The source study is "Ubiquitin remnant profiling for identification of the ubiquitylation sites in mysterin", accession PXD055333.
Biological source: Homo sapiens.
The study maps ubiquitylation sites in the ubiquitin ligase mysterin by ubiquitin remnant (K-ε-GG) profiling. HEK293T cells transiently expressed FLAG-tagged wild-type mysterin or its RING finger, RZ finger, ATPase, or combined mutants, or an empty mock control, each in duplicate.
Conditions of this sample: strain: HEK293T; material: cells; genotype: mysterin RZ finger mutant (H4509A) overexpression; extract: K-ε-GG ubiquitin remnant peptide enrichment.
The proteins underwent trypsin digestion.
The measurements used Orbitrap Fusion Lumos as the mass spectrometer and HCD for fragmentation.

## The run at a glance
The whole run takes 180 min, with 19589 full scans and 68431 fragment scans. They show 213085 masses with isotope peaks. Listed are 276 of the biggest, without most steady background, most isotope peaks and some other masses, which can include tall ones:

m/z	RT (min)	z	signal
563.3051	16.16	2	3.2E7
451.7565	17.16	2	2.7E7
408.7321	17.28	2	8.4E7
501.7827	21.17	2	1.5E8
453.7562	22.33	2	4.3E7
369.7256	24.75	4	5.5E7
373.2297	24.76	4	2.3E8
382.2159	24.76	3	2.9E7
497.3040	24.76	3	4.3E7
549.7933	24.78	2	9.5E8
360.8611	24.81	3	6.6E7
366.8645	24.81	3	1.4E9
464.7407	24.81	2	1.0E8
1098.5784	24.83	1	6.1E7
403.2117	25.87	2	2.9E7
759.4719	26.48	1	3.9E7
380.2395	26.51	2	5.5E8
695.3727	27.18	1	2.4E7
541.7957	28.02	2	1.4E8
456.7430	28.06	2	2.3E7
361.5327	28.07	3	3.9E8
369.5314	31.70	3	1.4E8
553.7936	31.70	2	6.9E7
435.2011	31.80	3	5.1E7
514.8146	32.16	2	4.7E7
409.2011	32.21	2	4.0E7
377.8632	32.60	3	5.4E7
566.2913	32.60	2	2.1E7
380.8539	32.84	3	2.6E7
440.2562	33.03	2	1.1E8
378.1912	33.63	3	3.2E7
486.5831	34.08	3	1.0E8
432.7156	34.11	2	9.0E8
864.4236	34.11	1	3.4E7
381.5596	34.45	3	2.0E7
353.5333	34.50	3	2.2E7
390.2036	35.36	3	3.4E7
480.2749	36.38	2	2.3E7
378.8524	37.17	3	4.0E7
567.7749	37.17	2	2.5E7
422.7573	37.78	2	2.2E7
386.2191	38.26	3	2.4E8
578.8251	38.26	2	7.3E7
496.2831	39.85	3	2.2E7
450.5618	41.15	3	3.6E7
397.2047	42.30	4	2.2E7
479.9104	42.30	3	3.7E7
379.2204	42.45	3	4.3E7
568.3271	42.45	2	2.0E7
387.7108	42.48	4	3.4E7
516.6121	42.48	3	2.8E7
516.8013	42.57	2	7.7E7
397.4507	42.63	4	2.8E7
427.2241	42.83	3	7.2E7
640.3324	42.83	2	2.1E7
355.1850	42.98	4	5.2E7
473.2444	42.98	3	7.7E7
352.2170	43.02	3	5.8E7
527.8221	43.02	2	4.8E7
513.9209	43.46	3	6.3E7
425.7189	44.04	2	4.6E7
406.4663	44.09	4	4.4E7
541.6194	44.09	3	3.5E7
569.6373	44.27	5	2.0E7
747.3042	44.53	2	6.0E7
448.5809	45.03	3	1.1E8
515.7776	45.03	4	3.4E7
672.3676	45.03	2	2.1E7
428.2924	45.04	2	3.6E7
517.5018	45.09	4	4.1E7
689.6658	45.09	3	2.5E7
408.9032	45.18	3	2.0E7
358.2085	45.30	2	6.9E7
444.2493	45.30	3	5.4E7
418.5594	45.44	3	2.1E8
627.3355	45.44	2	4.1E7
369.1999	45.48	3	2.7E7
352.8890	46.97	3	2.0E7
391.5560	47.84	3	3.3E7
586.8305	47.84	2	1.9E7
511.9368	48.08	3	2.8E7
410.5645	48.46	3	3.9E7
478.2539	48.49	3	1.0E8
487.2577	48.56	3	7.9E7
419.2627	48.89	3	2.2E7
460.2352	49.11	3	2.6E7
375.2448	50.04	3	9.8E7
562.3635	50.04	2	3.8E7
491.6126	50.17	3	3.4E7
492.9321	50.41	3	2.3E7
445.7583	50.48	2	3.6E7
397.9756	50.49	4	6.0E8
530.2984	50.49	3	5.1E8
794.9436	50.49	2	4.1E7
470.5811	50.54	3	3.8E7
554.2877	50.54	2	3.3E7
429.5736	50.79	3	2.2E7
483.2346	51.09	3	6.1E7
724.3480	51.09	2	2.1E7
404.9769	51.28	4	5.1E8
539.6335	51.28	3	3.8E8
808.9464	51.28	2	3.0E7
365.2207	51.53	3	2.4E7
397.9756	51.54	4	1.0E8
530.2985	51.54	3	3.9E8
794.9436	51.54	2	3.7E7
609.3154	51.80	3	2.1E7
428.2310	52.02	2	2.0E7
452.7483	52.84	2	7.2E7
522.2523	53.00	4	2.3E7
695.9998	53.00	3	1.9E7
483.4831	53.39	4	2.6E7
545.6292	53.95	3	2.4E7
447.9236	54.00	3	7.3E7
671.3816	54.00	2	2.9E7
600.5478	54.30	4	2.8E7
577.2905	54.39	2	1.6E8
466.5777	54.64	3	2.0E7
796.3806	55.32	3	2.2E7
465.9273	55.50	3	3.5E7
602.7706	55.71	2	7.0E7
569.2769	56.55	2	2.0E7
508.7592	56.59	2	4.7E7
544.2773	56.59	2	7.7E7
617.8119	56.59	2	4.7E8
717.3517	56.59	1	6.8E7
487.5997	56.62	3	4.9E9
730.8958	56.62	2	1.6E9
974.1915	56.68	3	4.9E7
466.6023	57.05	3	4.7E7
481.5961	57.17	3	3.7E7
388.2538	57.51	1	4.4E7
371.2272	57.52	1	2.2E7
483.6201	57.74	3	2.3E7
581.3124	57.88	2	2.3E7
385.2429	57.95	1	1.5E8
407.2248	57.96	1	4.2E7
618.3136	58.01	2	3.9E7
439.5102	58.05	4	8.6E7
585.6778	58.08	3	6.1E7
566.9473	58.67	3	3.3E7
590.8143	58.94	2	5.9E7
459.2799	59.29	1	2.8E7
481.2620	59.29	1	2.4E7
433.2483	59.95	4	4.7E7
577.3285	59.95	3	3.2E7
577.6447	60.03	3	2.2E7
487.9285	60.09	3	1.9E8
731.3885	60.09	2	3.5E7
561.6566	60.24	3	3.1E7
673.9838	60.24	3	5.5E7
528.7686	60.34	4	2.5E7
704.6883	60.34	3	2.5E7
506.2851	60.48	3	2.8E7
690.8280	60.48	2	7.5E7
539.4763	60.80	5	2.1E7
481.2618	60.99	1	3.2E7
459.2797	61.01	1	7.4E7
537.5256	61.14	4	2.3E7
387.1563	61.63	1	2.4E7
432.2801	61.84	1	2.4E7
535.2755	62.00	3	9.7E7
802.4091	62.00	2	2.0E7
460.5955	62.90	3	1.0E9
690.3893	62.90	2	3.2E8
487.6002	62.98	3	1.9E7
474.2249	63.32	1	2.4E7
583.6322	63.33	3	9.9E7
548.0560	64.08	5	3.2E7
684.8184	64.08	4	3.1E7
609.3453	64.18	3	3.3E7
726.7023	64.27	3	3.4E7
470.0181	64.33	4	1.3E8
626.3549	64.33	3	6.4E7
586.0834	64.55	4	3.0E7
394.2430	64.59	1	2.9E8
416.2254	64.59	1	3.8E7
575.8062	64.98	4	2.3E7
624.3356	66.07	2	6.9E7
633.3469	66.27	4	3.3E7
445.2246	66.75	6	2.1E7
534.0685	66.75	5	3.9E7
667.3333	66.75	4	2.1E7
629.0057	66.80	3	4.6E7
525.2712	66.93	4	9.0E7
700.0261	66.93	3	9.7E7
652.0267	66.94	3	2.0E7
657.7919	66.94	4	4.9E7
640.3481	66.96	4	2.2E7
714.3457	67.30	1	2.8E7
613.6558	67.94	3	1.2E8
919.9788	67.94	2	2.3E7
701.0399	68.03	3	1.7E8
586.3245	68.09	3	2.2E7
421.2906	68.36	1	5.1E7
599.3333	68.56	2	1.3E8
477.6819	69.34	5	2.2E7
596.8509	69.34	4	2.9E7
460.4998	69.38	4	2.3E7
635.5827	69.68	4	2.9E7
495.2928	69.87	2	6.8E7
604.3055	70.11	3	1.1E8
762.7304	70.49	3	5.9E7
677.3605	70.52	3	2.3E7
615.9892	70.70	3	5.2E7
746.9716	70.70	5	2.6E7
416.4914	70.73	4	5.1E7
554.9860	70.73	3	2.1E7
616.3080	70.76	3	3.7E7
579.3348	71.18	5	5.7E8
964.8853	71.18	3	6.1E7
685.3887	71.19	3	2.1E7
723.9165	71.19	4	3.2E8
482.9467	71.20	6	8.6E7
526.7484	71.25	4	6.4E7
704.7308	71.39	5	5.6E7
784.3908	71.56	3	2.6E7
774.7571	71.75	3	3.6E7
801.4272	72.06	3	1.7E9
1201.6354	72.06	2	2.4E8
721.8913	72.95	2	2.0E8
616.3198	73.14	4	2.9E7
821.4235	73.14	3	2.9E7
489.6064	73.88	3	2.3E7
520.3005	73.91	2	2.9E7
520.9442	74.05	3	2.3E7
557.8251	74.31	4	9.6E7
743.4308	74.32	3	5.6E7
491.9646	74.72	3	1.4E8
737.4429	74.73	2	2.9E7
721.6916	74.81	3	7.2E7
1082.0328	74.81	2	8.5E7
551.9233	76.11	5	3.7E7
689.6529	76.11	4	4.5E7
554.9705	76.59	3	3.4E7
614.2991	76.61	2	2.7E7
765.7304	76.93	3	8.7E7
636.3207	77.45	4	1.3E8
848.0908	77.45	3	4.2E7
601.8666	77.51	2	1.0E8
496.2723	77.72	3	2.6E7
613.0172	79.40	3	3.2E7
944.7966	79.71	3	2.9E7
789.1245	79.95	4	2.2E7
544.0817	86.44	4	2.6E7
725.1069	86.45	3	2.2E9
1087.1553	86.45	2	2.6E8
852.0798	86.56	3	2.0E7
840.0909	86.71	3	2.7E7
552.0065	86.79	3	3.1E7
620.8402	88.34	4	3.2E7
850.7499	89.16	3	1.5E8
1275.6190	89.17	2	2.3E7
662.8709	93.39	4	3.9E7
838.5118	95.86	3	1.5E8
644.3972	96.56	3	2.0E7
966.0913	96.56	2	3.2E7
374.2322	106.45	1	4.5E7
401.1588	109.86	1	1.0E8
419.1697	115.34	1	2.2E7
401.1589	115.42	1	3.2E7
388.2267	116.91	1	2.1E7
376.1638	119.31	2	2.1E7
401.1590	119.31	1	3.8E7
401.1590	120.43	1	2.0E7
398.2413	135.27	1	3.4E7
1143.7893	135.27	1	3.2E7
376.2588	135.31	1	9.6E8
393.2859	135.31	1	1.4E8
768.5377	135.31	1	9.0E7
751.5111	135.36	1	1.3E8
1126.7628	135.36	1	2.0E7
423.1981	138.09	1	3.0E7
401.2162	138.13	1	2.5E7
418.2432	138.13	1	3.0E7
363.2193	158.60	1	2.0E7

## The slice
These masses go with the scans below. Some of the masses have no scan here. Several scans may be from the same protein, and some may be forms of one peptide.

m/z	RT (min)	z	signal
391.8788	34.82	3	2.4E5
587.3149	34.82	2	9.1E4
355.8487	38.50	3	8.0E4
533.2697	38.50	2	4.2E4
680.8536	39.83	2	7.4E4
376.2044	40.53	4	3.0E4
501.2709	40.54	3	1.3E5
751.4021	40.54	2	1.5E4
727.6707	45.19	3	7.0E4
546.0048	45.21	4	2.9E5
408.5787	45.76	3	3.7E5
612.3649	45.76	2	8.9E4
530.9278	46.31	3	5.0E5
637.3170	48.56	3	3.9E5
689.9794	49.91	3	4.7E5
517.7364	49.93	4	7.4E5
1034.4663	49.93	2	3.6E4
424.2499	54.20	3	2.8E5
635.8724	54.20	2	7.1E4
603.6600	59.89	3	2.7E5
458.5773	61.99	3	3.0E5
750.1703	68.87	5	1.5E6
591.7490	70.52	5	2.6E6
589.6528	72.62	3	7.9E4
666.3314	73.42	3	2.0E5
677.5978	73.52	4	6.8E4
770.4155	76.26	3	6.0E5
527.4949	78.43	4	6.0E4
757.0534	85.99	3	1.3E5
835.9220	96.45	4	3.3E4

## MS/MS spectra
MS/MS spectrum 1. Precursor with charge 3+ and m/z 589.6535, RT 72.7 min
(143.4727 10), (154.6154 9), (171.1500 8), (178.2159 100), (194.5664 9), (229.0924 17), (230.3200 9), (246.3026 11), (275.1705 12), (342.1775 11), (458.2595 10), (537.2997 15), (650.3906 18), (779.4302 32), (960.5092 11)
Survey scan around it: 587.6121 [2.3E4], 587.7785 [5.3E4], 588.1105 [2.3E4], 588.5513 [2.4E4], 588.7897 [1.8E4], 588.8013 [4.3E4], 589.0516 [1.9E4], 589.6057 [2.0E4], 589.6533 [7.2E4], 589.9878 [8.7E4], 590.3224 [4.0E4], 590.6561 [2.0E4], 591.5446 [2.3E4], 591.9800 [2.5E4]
Proposed sequence: NNLQK[GG]YIEIYVQK
Chance of being right: 0.99
Source protein: Clathrin heavy chain 1 (CLTC, Q00610)
Identified fragments:
ion	m/z
b2	229.0924
y2	275.1705
b3	342.1775
y4	537.2997
y5	650.3906
y6	779.4302

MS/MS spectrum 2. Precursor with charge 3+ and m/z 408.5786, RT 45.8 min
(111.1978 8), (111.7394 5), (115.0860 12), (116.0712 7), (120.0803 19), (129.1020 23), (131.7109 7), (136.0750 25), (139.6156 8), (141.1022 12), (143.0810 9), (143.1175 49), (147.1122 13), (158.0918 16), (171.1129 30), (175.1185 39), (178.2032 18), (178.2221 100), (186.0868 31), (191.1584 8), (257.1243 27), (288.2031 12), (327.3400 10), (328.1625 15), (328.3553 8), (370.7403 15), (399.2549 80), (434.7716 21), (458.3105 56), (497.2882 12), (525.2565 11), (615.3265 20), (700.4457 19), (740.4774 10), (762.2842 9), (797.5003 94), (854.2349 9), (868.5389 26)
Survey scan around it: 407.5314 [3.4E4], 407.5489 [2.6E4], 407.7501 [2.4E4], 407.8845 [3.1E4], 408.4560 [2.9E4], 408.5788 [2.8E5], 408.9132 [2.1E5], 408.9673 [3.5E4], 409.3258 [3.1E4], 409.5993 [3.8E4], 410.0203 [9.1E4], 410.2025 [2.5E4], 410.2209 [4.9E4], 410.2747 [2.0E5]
Proposed sequence: VAANAPK[GG]GILR
Chance of being right: 0.99
Source protein: Clathrin heavy chain 1 (CLTC, Q00610)
Identified fragments:
ion	m/z
internal AA-28	115.0860
internal AA	143.0810
a2	143.1175
y1-17	158.0918
b2	171.1129
y1	175.1185
internal AN	186.0868
internal AAN	257.1243
y2	288.2031
internal AANA	328.1625
y6^2+	399.2549
y7^2+	434.7716
y4	458.3105
y5	700.4457
y6	797.5003
y7	868.5389

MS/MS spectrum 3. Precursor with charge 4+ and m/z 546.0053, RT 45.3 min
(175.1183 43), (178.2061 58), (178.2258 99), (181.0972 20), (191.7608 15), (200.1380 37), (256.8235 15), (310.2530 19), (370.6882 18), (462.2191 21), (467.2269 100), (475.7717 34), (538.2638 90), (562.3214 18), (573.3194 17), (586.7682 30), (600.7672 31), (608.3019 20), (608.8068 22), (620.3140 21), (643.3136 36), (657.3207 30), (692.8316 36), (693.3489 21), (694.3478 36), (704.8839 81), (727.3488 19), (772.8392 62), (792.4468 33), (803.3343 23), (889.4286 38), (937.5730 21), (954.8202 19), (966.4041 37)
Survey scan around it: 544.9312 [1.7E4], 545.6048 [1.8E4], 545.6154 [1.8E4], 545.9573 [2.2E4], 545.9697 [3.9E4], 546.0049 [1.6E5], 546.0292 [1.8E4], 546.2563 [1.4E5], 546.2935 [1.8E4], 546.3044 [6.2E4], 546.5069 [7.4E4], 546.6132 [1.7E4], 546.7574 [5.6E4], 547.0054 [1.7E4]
Proposed sequence: YC[Carbamidomethyl]EK[GG]RDPHLAC[Carbamidomethyl]VAYER
Chance of being right: 0.90
Source protein: Clathrin heavy chain 1 (CLTC, Q00610) (or a close relative)
Identified fragments:
ion	m/z
y1	175.1183
b10^3+	462.2191
y3	467.2269
y4	538.2638
b8^2+	600.7672
y10^2+	608.3019
y10^2+ isotope	608.8068
y5-17	620.3140
internal EK[GG]RD	643.3136
b10^2+	692.8316
b11^2+	772.8392
b6	966.4041

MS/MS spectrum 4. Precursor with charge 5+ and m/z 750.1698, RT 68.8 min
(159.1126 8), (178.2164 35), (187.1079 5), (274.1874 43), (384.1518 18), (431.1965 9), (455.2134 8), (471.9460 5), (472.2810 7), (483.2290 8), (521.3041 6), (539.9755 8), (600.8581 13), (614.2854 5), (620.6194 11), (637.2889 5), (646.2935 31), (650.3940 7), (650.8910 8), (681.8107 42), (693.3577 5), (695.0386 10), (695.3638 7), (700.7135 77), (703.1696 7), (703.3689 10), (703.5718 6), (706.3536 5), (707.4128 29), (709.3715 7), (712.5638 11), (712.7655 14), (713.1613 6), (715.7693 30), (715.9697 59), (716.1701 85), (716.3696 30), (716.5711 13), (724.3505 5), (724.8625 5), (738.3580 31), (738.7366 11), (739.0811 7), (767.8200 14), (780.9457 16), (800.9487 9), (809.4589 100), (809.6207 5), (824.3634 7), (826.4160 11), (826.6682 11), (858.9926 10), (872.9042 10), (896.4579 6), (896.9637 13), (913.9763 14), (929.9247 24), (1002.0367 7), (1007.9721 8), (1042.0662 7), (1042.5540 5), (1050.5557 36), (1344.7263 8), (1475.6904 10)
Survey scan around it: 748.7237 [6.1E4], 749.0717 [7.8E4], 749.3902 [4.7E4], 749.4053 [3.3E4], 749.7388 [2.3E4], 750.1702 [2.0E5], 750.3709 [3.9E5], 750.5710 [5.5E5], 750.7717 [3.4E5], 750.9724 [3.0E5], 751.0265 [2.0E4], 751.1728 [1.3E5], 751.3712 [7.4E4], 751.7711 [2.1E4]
Proposed sequence: no confident match

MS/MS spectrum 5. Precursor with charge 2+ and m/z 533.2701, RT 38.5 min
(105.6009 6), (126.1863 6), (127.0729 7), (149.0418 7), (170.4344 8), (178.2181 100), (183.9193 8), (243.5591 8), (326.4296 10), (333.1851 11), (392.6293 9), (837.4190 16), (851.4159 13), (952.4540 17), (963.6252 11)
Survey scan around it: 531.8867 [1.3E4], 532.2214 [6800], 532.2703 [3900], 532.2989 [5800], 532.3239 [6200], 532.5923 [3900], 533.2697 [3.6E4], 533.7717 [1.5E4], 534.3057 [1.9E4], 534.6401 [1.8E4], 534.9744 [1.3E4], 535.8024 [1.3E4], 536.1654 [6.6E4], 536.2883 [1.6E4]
Proposed sequence: LDDFK[GG]SAR
Chance of being right: 0.90
Source protein: RPA-related protein RADX (RADX, Q6NSI4)
Identified fragments:
ion	m/z
y3	333.1851
y6	837.4190
y7	952.4540

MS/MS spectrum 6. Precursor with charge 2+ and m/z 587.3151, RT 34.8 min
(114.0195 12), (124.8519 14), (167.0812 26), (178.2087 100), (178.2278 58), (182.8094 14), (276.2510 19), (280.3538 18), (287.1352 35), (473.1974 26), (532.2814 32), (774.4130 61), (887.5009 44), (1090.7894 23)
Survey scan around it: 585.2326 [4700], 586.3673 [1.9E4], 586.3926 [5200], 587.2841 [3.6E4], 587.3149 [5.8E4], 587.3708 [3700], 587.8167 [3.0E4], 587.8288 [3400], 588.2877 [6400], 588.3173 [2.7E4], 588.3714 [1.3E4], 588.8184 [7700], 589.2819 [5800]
Proposed sequence: TGQIK[GG]EVER
Chance of being right: 0.90
Source protein: Clathrin heavy chain 1 (CLTC, Q00610) (or a close relative)
Identified fragments:
ion	m/z
b3	287.1352
y4	532.2814
y5	774.4130
y6	887.5009

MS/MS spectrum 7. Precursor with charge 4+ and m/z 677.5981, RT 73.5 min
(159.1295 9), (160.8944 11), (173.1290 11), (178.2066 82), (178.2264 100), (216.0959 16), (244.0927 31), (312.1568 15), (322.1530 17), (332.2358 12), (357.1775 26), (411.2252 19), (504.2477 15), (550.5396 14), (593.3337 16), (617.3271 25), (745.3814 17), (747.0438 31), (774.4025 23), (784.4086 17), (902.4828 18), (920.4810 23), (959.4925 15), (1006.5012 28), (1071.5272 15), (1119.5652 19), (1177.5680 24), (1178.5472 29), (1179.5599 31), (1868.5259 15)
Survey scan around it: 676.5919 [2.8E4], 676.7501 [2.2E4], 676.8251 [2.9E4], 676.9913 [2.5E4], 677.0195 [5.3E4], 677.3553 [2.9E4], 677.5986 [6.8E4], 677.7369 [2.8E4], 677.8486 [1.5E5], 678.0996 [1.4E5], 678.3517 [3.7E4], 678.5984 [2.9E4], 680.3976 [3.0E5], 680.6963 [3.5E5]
Proposed sequence: NELLPSHPLELSEK[GG]NFQLNQDK
Chance of being right: 0.90
Source protein: Proteasome maturation protein (POMP, Q9Y244)
Identified fragments:
ion	m/z
a2	216.0959
b2	244.0927
internal PSH	322.1530
b3	357.1775
y4	504.2477
y5	617.3271
y6	745.3814
y19^3+	784.4086
y8	1006.5012
y18^2+	1119.5652

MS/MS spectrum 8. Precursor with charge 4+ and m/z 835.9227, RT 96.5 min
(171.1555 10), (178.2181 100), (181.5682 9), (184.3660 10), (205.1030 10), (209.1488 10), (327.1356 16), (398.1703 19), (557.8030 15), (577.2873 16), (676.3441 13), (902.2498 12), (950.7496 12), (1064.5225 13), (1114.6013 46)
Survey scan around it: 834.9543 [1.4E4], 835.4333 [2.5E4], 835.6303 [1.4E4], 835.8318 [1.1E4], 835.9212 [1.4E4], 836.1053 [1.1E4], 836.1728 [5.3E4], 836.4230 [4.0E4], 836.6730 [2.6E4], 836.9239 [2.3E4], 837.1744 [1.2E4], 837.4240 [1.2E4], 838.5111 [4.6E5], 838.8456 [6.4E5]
Proposed sequence: YYALC[Carbamidomethyl]GFGGVLSC[Carbamidomethyl]GLTHTAVVPLDLVK[GG]C[Carbamidomethyl]R
Chance of being right: 0.60
Source protein: Isoform B of Solute carrier family 25 member 3 (SLC25A3, Q00325-2), if the peptide is right
Identified fragments:
ion	m/z
b2	327.1356
b3	398.1703
y8^2+	557.8030
y3	577.2873
y4	676.3441
y8	1114.6013

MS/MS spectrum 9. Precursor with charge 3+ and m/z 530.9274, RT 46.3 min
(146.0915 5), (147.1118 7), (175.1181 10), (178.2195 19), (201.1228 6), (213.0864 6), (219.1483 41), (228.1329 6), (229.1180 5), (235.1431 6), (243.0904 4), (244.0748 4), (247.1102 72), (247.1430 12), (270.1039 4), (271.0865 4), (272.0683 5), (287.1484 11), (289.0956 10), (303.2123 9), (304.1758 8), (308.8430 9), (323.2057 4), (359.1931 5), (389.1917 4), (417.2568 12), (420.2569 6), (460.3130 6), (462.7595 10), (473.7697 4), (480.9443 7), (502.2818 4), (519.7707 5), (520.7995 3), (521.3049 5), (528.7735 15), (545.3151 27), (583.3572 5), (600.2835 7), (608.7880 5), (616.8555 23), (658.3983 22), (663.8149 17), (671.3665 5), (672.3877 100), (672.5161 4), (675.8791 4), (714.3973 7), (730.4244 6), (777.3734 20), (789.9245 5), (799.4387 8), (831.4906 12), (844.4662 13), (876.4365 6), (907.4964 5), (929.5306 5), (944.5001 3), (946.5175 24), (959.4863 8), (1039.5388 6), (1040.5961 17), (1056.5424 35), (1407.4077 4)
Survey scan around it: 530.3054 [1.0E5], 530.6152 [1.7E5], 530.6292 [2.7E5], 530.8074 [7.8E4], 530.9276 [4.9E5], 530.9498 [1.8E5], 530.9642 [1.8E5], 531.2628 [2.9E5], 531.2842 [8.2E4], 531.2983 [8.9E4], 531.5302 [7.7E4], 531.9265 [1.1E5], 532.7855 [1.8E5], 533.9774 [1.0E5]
Proposed sequence: FVQC[Carbamidomethyl]PDGELQK[GG]R
Chance of being right: 0.99
Source protein: RuvB-like 2 (RUVBL2, Q9Y230)
Identified fragments:
ion	m/z
y1	175.1181
a2	219.1483
b2	247.1430
y2	417.2568
y8-18^2+	519.7707
y8^2+	528.7735
y3	545.3151
y9-17^2+	600.2835
y9^2+	608.7880
y4	658.3983
y10-18^2+	663.8149
y6	844.4662
y7	959.4863
y8	1056.5424
Looks chimeric with: KGVAINMVTEEDKR, charge 3, m/z 530.62; its peaks: y2 303.2123, b6 583.3572, b7 714.3973, y6 777.3734, y7 876.4365

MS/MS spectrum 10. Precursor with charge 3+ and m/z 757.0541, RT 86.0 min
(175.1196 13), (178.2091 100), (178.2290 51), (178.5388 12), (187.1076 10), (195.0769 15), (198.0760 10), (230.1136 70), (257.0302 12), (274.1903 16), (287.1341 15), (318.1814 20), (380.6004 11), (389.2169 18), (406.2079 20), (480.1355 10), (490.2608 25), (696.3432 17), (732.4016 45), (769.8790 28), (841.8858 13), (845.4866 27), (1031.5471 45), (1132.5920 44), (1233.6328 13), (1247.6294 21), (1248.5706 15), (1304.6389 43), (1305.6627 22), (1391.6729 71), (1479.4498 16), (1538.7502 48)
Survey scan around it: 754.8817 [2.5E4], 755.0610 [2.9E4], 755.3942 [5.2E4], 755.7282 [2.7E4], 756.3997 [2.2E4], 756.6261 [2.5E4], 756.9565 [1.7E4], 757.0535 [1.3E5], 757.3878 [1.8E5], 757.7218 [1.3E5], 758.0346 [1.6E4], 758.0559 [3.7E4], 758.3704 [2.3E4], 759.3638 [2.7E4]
Proposed sequence: TQGFLALFSGDTGEIK[GG]SEVR
Chance of being right: 0.99
Source protein: RuvB-like 2 (RUVBL2, Q9Y230)
Identified fragments:
ion	m/z
y1	175.1196
b2	230.1136
y2	274.1903
b3	287.1341
internal GFL	318.1814
internal GFLA	389.2169
y4	490.2608
y12^2+	696.3432
y5	732.4016
y13^2+	769.8790
y6	845.4866
y8	1031.5471
y9	1132.5920
y10	1247.6294
y11	1304.6389
y12	1391.6729
y13	1538.7502

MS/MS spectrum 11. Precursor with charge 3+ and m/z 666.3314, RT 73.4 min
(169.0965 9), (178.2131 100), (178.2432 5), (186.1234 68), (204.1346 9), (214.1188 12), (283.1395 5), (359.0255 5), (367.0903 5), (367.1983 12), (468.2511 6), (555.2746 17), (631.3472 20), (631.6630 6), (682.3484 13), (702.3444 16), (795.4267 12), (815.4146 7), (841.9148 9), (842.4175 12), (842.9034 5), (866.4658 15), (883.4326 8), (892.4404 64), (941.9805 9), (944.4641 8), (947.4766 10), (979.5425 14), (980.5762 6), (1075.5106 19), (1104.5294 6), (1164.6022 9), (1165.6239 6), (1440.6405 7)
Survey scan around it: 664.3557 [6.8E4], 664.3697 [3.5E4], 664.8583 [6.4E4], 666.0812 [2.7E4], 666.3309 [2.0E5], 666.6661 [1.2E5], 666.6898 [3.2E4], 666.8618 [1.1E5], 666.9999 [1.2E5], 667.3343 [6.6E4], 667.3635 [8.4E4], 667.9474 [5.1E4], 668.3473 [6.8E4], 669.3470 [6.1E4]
Proposed sequence: NVTK[GG]DHIMEIFSTYGK
Chance of being right: 0.99
Source protein: RNA-binding protein with serine-rich domain 1 (RNPS1, Q15287)
Identified fragments:
ion	m/z
a2	186.1234
y2	204.1346
b2	214.1188
y3	367.1983
y4	468.2511
y5	555.2746
y6	702.3444
y13^2+	841.9148
y13^2+ isotope	842.4175
y14-18^2+	883.4326
y14^2+	892.4404
y15^2+	941.9805
y8	944.4641
y9	1075.5106

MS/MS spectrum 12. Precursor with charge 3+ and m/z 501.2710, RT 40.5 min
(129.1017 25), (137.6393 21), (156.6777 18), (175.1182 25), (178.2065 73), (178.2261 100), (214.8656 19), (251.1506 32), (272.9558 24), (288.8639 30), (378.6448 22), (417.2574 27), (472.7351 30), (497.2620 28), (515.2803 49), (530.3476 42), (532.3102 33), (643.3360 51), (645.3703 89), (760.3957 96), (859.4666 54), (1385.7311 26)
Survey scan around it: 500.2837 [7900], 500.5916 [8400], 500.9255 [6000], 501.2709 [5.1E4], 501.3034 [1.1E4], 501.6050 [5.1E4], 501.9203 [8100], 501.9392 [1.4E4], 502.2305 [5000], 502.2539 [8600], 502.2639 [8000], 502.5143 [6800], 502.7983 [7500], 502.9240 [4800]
Proposed sequence: KGTEVQVDDIK[GG]R
Chance of being right: 0.99
Source protein: RuvB-like 2 (RUVBL2, Q9Y230)
Identified fragments:
ion	m/z
y1	175.1182
y2	417.2574
b5-18	497.2620
b5	515.2803
y3	530.3476
b6	643.3360
y4	645.3703
y5	760.3957
y6	859.4666

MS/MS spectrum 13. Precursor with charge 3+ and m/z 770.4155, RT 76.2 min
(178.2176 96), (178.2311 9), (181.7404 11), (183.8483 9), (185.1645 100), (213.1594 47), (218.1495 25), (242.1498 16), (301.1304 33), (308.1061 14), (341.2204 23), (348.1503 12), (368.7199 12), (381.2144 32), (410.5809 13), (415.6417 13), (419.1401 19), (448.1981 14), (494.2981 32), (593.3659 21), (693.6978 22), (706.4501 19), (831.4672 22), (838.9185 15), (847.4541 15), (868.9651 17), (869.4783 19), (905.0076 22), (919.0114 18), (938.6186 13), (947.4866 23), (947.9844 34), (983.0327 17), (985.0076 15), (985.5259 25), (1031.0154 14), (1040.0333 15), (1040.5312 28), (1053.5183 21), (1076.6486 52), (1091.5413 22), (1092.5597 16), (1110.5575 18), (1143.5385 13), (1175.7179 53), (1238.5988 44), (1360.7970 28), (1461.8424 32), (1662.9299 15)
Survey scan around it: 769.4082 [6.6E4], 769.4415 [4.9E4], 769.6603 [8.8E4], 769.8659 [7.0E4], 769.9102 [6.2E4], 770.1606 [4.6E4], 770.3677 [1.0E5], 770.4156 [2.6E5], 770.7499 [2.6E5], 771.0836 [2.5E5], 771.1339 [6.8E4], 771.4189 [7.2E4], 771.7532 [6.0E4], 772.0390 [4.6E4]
Proposed sequence: VIQC[Carbamidomethyl]FAETGQVQK[GG]IVLYAK
Chance of being right: 0.99
Source protein: Clathrin heavy chain 1 (CLTC, Q00610)
Identified fragments:
ion	m/z
a2	185.1645
b2	213.1594
y2	218.1495
internal IQ	242.1498
internal C[Carbamidomethyl]F	308.1061
b3	341.2204
y3	381.2144
y4	494.2981
y5	593.3659
y6	706.4501
y14^2+	831.4672
y15^2+	905.0076
y16^2+	985.0076
y17-18^2+	1040.0333
y17-17^2+	1040.5312
y8	1076.6486
y9	1175.7179
y11	1360.7970
y12	1461.8424

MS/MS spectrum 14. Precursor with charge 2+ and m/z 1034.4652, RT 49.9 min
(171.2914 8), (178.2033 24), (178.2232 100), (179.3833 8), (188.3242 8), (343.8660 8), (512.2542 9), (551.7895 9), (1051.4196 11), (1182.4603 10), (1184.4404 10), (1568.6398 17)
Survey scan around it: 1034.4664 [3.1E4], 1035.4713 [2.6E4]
Proposed sequence: VSK[GG]ASADLMSYC[Carbamidomethyl]EEHAR
Chance of being right: 0.90
Source protein: Guanine nucleotide-binding protein G(I)/G(S)/G(O) subunit gamma-12 (GNG12, Q9UBI6)
Identified fragments:
ion	m/z
y4	512.2542
y8	1051.4196
y9	1182.4603
y13	1568.6398

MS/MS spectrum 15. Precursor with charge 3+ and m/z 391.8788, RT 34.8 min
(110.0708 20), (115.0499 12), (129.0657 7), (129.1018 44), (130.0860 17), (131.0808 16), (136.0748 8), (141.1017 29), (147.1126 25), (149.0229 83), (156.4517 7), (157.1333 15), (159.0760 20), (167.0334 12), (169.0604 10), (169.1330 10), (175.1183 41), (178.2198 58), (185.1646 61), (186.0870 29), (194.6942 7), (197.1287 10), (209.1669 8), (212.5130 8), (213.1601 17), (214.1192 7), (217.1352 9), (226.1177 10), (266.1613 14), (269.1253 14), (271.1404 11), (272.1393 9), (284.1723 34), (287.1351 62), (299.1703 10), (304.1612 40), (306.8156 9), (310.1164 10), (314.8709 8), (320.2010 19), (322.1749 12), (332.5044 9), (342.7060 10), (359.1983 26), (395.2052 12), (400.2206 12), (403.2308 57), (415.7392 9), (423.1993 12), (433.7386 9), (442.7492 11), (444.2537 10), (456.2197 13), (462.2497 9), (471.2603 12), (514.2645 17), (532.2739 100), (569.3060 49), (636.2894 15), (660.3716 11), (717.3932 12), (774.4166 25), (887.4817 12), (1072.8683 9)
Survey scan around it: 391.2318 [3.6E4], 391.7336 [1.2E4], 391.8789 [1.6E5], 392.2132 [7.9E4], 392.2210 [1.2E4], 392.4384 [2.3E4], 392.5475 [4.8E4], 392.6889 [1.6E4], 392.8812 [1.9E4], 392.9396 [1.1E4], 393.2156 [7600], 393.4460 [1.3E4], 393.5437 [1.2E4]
Same neutral mass as scan 6, in a different charge state and at about the same time. Recurring here: scan 6's b3, y4, y5 and y6.
Proposed sequence: TGQIK[GG]EVER
Chance of being right: 0.99
Source protein: Clathrin heavy chain 1 (CLTC, Q00610) (or a close relative)
Identified fragments:
ion	m/z
a2	131.0808
b2	159.0760
y1	175.1183
b3-18	269.1253
b3	287.1351
internal GQI	299.1703
y2	304.1612
b4	400.2206
y3	403.2308
y6^2+	444.2537
internal K[GG]EV	471.2603
y4-18	514.2645
y4	532.2739
y5	774.4166
y6	887.4817

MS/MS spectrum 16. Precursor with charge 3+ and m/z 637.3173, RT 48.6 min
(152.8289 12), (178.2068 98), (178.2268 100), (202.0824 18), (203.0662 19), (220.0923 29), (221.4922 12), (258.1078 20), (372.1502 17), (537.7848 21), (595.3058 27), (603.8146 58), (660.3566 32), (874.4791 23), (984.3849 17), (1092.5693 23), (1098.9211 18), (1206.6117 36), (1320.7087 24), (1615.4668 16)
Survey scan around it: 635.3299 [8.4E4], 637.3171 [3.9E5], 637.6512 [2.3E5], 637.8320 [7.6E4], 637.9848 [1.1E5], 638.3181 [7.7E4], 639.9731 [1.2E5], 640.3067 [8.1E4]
Proposed sequence: RLK[GG]SSTSFANIQENSN
Chance of being right: 0.90
Source protein: Osteopetrosis-associated transmembrane protein 1 (OSTM1, Q86WC4)
Identified fragments:
ion	m/z
y2-18	202.0824
y2-17	203.0662
y2	220.0923
internal QE	258.1078
internal QEN	372.1502
b9-18^2+	537.7848
b10-17^2+	595.3058
b10^2+	603.8146
b11^2+	660.3566
b7	874.4791
b9	1092.5693
b10	1206.6117

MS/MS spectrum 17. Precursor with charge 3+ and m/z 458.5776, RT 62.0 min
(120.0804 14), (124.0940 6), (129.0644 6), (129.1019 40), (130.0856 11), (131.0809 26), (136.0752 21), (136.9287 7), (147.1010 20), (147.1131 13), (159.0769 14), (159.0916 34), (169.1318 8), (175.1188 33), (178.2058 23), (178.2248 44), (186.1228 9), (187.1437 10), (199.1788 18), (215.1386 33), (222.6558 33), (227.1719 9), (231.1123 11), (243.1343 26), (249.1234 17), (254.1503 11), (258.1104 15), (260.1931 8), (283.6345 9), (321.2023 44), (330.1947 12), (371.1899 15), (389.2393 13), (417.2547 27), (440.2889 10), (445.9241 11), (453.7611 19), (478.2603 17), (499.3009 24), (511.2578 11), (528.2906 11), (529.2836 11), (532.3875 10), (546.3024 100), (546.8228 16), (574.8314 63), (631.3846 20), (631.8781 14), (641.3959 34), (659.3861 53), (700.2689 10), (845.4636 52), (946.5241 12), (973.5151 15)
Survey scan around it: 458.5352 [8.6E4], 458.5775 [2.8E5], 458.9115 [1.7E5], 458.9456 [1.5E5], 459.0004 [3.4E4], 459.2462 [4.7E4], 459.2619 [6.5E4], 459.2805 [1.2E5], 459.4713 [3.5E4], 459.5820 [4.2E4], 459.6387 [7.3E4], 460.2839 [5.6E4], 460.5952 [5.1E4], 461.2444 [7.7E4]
Proposed sequence: GTLEQWIEK[GG]R
Chance of being right: 0.99
Source protein: Interferon-induced, double-stranded RNA-activated protein kinase (EIF2AK2, P19525)
Identified fragments:
ion	m/z
a2	131.0809
b2	159.0769
W immonium	159.0916
y1	175.1188
b3-18	254.1503
y4^2+	330.1947
internal LEQ	371.1899
y2	417.2547
y6-18^2+	478.2603
b5-18	511.2578
y3-18	528.2906
y3	546.3024
y4	659.3861
y5	845.4636
y6	973.5151

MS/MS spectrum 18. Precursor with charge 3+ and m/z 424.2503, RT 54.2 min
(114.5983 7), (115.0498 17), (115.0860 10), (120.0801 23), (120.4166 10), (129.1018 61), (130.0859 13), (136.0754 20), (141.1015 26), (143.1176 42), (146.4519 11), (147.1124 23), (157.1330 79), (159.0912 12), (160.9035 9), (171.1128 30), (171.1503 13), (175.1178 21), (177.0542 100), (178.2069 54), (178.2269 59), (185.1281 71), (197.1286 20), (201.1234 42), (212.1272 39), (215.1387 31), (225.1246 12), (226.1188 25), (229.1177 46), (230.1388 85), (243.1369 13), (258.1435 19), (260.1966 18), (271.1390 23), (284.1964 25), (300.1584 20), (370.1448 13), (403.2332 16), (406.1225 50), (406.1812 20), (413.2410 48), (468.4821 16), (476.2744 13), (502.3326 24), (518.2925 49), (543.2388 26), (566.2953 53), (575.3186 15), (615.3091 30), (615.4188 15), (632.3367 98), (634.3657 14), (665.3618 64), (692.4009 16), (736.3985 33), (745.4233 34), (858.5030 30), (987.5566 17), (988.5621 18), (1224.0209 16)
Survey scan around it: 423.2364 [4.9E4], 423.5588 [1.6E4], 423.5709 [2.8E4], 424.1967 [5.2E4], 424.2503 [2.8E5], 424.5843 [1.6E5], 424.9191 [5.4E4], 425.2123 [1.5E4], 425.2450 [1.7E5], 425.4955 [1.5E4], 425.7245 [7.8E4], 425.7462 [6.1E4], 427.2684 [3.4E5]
Proposed sequence: LAVEILNK[GG]EK
Chance of being right: 0.99
Source protein: Interferon-induced, double-stranded RNA-activated protein kinase (EIF2AK2, P19525)
Identified fragments:
ion	m/z
y1-18	129.1018
y1-17	130.0859
y1	147.1124
a2	157.1330
b2	185.1281
y2-18	258.1435
b3	284.1964
b4	413.2410
y3	518.2925
y4-17	615.3091
y4	632.3367
y5	745.4233
y6	858.5030

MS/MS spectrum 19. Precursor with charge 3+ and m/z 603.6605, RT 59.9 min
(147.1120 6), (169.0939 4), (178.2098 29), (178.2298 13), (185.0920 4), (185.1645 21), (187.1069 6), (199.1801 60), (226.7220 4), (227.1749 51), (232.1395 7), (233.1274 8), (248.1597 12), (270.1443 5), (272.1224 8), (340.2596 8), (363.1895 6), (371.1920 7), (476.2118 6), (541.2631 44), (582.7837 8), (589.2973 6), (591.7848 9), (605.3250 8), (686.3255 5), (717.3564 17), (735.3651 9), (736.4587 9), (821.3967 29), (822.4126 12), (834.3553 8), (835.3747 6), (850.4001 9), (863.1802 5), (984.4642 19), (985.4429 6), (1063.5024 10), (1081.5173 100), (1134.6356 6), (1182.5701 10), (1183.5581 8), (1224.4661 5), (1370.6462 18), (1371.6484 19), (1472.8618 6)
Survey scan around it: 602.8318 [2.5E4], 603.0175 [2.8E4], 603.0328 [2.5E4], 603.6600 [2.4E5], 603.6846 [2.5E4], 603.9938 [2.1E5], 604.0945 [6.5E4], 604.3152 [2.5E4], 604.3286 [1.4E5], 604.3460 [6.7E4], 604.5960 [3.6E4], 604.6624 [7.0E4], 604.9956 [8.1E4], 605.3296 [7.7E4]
Proposed sequence: LLIVSTTPYSEK[GG]DTK
Chance of being right: 0.99
Source protein: RuvB-like 2 (RUVBL2, Q9Y230)
Identified fragments:
ion	m/z
y1	147.1120
internal VS	187.1069
a2	199.1801
b2	227.1749
y2	248.1597
b3	340.2596
y3	363.1895
y8^2+	541.2631
y9-18^2+	582.7837
y9^2+	591.7848
y4	605.3250
y12^2+	735.3651
y6	821.3967
y7	984.4642
y8-18	1063.5024
y8	1081.5173
y9	1182.5701
y11	1370.6462
y11 isotope	1371.6484

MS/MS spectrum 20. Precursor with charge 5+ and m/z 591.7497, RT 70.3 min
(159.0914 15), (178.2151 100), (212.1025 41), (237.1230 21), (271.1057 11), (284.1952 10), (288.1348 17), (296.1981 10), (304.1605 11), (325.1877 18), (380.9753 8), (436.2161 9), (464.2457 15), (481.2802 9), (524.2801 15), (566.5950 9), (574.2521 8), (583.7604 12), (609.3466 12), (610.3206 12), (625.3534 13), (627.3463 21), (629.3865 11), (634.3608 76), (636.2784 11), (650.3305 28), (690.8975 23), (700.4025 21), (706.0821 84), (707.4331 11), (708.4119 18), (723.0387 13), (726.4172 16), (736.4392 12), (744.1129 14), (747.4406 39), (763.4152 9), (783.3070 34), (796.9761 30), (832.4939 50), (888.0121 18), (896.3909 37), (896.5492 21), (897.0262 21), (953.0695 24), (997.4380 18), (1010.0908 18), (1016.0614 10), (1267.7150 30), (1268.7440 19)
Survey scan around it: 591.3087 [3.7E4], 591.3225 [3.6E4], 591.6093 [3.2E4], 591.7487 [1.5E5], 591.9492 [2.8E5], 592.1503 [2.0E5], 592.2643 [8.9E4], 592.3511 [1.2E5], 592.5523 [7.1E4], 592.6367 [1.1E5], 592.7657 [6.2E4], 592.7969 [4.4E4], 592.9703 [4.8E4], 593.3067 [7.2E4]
Proposed sequence: VTIAQGGVLPNIQAVLLPKKTESHKAK[GG]
Chance of being right: 0.70
Also possible: VTIAQGGVLPNIQAVLLPKKTESHK[GG]AK (0.10); VTIAQGGVLPNIQAVLLPKK[GG]TESHKAK (0.05); VTIAQGGVLPNIQAVLLPK[GG]KTESHKAK (0.05)
Source protein: Histone H2A type 2-C (H2AC20, Q16777)
Identified fragments, taking the likeliest candidate:
ion	m/z
internal PN	212.1025
internal AVL	284.1952
b3-18	296.1981
internal LPN	325.1877
internal PNIQA	524.2801
b7-17	610.3206
y10-18^2+	625.3534
b7	627.3463
y10^2+	634.3608
y11^2+	690.8975
y18^3+	706.0821
b8-18	708.4119
b8	726.4172
y12^2+	747.4406
y13^2+	796.9761
y14^2+	832.4939
y15-17^2+	888.0121
y16^2+	953.0695
y17^2+	1010.0908
y10	1267.7150

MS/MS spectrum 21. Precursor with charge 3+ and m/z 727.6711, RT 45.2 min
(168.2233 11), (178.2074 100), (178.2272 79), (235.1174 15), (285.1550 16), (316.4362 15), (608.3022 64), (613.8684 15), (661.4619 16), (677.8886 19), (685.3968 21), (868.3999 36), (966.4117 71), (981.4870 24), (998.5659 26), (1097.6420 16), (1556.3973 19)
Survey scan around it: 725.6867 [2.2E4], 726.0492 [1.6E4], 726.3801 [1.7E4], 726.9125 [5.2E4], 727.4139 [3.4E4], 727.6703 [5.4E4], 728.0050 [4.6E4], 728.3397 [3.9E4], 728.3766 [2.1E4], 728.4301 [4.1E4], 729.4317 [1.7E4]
Proposed sequence: YC[Carbamidomethyl]EK[GG]RDPHLAC[Carbamidomethyl]VAYER
Chance of being right: 0.60
Source protein: Clathrin heavy chain 1 (CLTC, Q00610) (or a close relative), if the peptide is right
Identified fragments:
ion	m/z
y10^2+	608.3022
y7	868.3999
b6	966.4117
y8	981.4870

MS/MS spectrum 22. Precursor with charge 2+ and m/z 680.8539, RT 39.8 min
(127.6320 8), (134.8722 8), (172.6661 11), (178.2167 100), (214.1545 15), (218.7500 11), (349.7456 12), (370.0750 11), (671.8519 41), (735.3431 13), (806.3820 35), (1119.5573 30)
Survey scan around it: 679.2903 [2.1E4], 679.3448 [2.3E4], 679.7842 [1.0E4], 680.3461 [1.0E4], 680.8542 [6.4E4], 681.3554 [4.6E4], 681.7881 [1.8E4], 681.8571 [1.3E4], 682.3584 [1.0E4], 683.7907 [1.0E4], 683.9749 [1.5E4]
Proposed sequence: QIAK[GG]AMEATGAR
Chance of being right: 0.90
Source protein: Probable E3 ubiquitin-protein ligase HERC1 (HERC1, Q15751)
Identified fragments:
ion	m/z
a2	214.1545
parent-18^2+	671.8519
y7	735.3431
y8	806.3820
y10	1119.5573

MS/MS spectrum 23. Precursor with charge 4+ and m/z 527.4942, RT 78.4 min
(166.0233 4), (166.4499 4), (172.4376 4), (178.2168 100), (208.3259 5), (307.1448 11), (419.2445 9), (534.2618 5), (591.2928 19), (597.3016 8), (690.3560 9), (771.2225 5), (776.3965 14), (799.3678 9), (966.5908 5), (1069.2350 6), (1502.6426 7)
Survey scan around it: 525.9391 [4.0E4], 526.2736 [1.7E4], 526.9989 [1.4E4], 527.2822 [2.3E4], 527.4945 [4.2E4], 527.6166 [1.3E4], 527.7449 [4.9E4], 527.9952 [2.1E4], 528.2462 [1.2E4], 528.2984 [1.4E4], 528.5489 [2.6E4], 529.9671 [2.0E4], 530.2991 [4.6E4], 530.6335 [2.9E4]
Proposed sequence: unidentified

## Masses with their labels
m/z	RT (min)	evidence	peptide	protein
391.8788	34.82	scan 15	TGQIK[GG]EVER	CLTC (or a close relative)
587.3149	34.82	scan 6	TGQIK[GG]EVER	CLTC (or a close relative)
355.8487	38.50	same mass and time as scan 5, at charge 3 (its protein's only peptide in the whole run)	LDDFK[GG]SAR	RADX (rests on one peptide)
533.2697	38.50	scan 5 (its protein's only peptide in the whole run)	LDDFK[GG]SAR	RADX (rests on one peptide)
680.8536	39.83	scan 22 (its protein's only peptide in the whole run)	QIAK[GG]AMEATGAR	HERC1 (rests on one peptide)
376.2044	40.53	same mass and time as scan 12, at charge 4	KGTEVQVDDIK[GG]R	RUVBL2
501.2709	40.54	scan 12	KGTEVQVDDIK[GG]R	RUVBL2
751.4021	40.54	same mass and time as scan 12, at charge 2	KGTEVQVDDIK[GG]R	RUVBL2
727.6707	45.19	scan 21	YC[Carbamidomethyl]EK[GG]RDPHLAC[Carbamidomethyl]VAYER (uncertain)	CLTC (or a close relative), if the peptide is right
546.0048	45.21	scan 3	YC[Carbamidomethyl]EK[GG]RDPHLAC[Carbamidomethyl]VAYER	CLTC (or a close relative)
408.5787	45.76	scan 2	VAANAPK[GG]GILR	CLTC
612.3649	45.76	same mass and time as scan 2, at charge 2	VAANAPK[GG]GILR	CLTC
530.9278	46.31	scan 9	FVQC[Carbamidomethyl]PDGELQK[GG]R	RUVBL2
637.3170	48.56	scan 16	RLK[GG]SSTSFANIQENSN	OSTM1
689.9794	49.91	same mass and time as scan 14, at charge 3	VSK[GG]ASADLMSYC[Carbamidomethyl]EEHAR	GNG12
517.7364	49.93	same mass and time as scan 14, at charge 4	VSK[GG]ASADLMSYC[Carbamidomethyl]EEHAR	GNG12
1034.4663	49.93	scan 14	VSK[GG]ASADLMSYC[Carbamidomethyl]EEHAR	GNG12
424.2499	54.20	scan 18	LAVEILNK[GG]EK	EIF2AK2
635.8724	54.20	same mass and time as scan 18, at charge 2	LAVEILNK[GG]EK	EIF2AK2
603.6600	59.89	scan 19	LLIVSTTPYSEK[GG]DTK	RUVBL2
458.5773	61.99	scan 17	GTLEQWIEK[GG]R	EIF2AK2
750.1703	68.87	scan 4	unlabelled	-
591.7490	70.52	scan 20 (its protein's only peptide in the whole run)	VTIAQGGVLPNIQAVLLPKKTESHKAK[GG] (site uncertain)	H2AC20 (rests on one peptide)
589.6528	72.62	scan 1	NNLQK[GG]YIEIYVQK	CLTC
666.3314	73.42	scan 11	NVTK[GG]DHIMEIFSTYGK	RNPS1
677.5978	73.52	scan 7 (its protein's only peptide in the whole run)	NELLPSHPLELSEK[GG]NFQLNQDK	POMP (rests on one peptide)
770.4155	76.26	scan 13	VIQC[Carbamidomethyl]FAETGQVQK[GG]IVLYAK	CLTC
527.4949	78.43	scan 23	unlabelled	-
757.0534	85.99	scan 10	TQGFLALFSGDTGEIK[GG]SEVR	RUVBL2
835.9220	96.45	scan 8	YYALC[Carbamidomethyl]GFGGVLSC[Carbamidomethyl]GLTHTAVVPLDLVK[GG]C[Carbamidomethyl]R (uncertain)	SLC25A3, if the peptide is right

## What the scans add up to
- Scans 1, 2, 3, 6, 13 and 15: 5 peptides of Clathrin heavy chain 1 (CLTC, Q00610). These scans cover residues 383-393, 488-506, 738-746, 794-806 and 908-923 of its 1675 residues. 2 of the peptides could also come from a close relative. Scan 21 may belong here too.
- Scans 9, 10, 12 and 19: 4 peptides of RuvB-like 2 (RUVBL2, Q9Y230). These scans cover residues 224-235, 254-273, 354-368 and 417-428 of its 463 residues.
- Scans 17 and 18: 2 peptides of Interferon-induced, double-stranded RNA-activated protein kinase (EIF2AK2, P19525). These scans cover residues 70-79 and 372-381 of its 551 residues.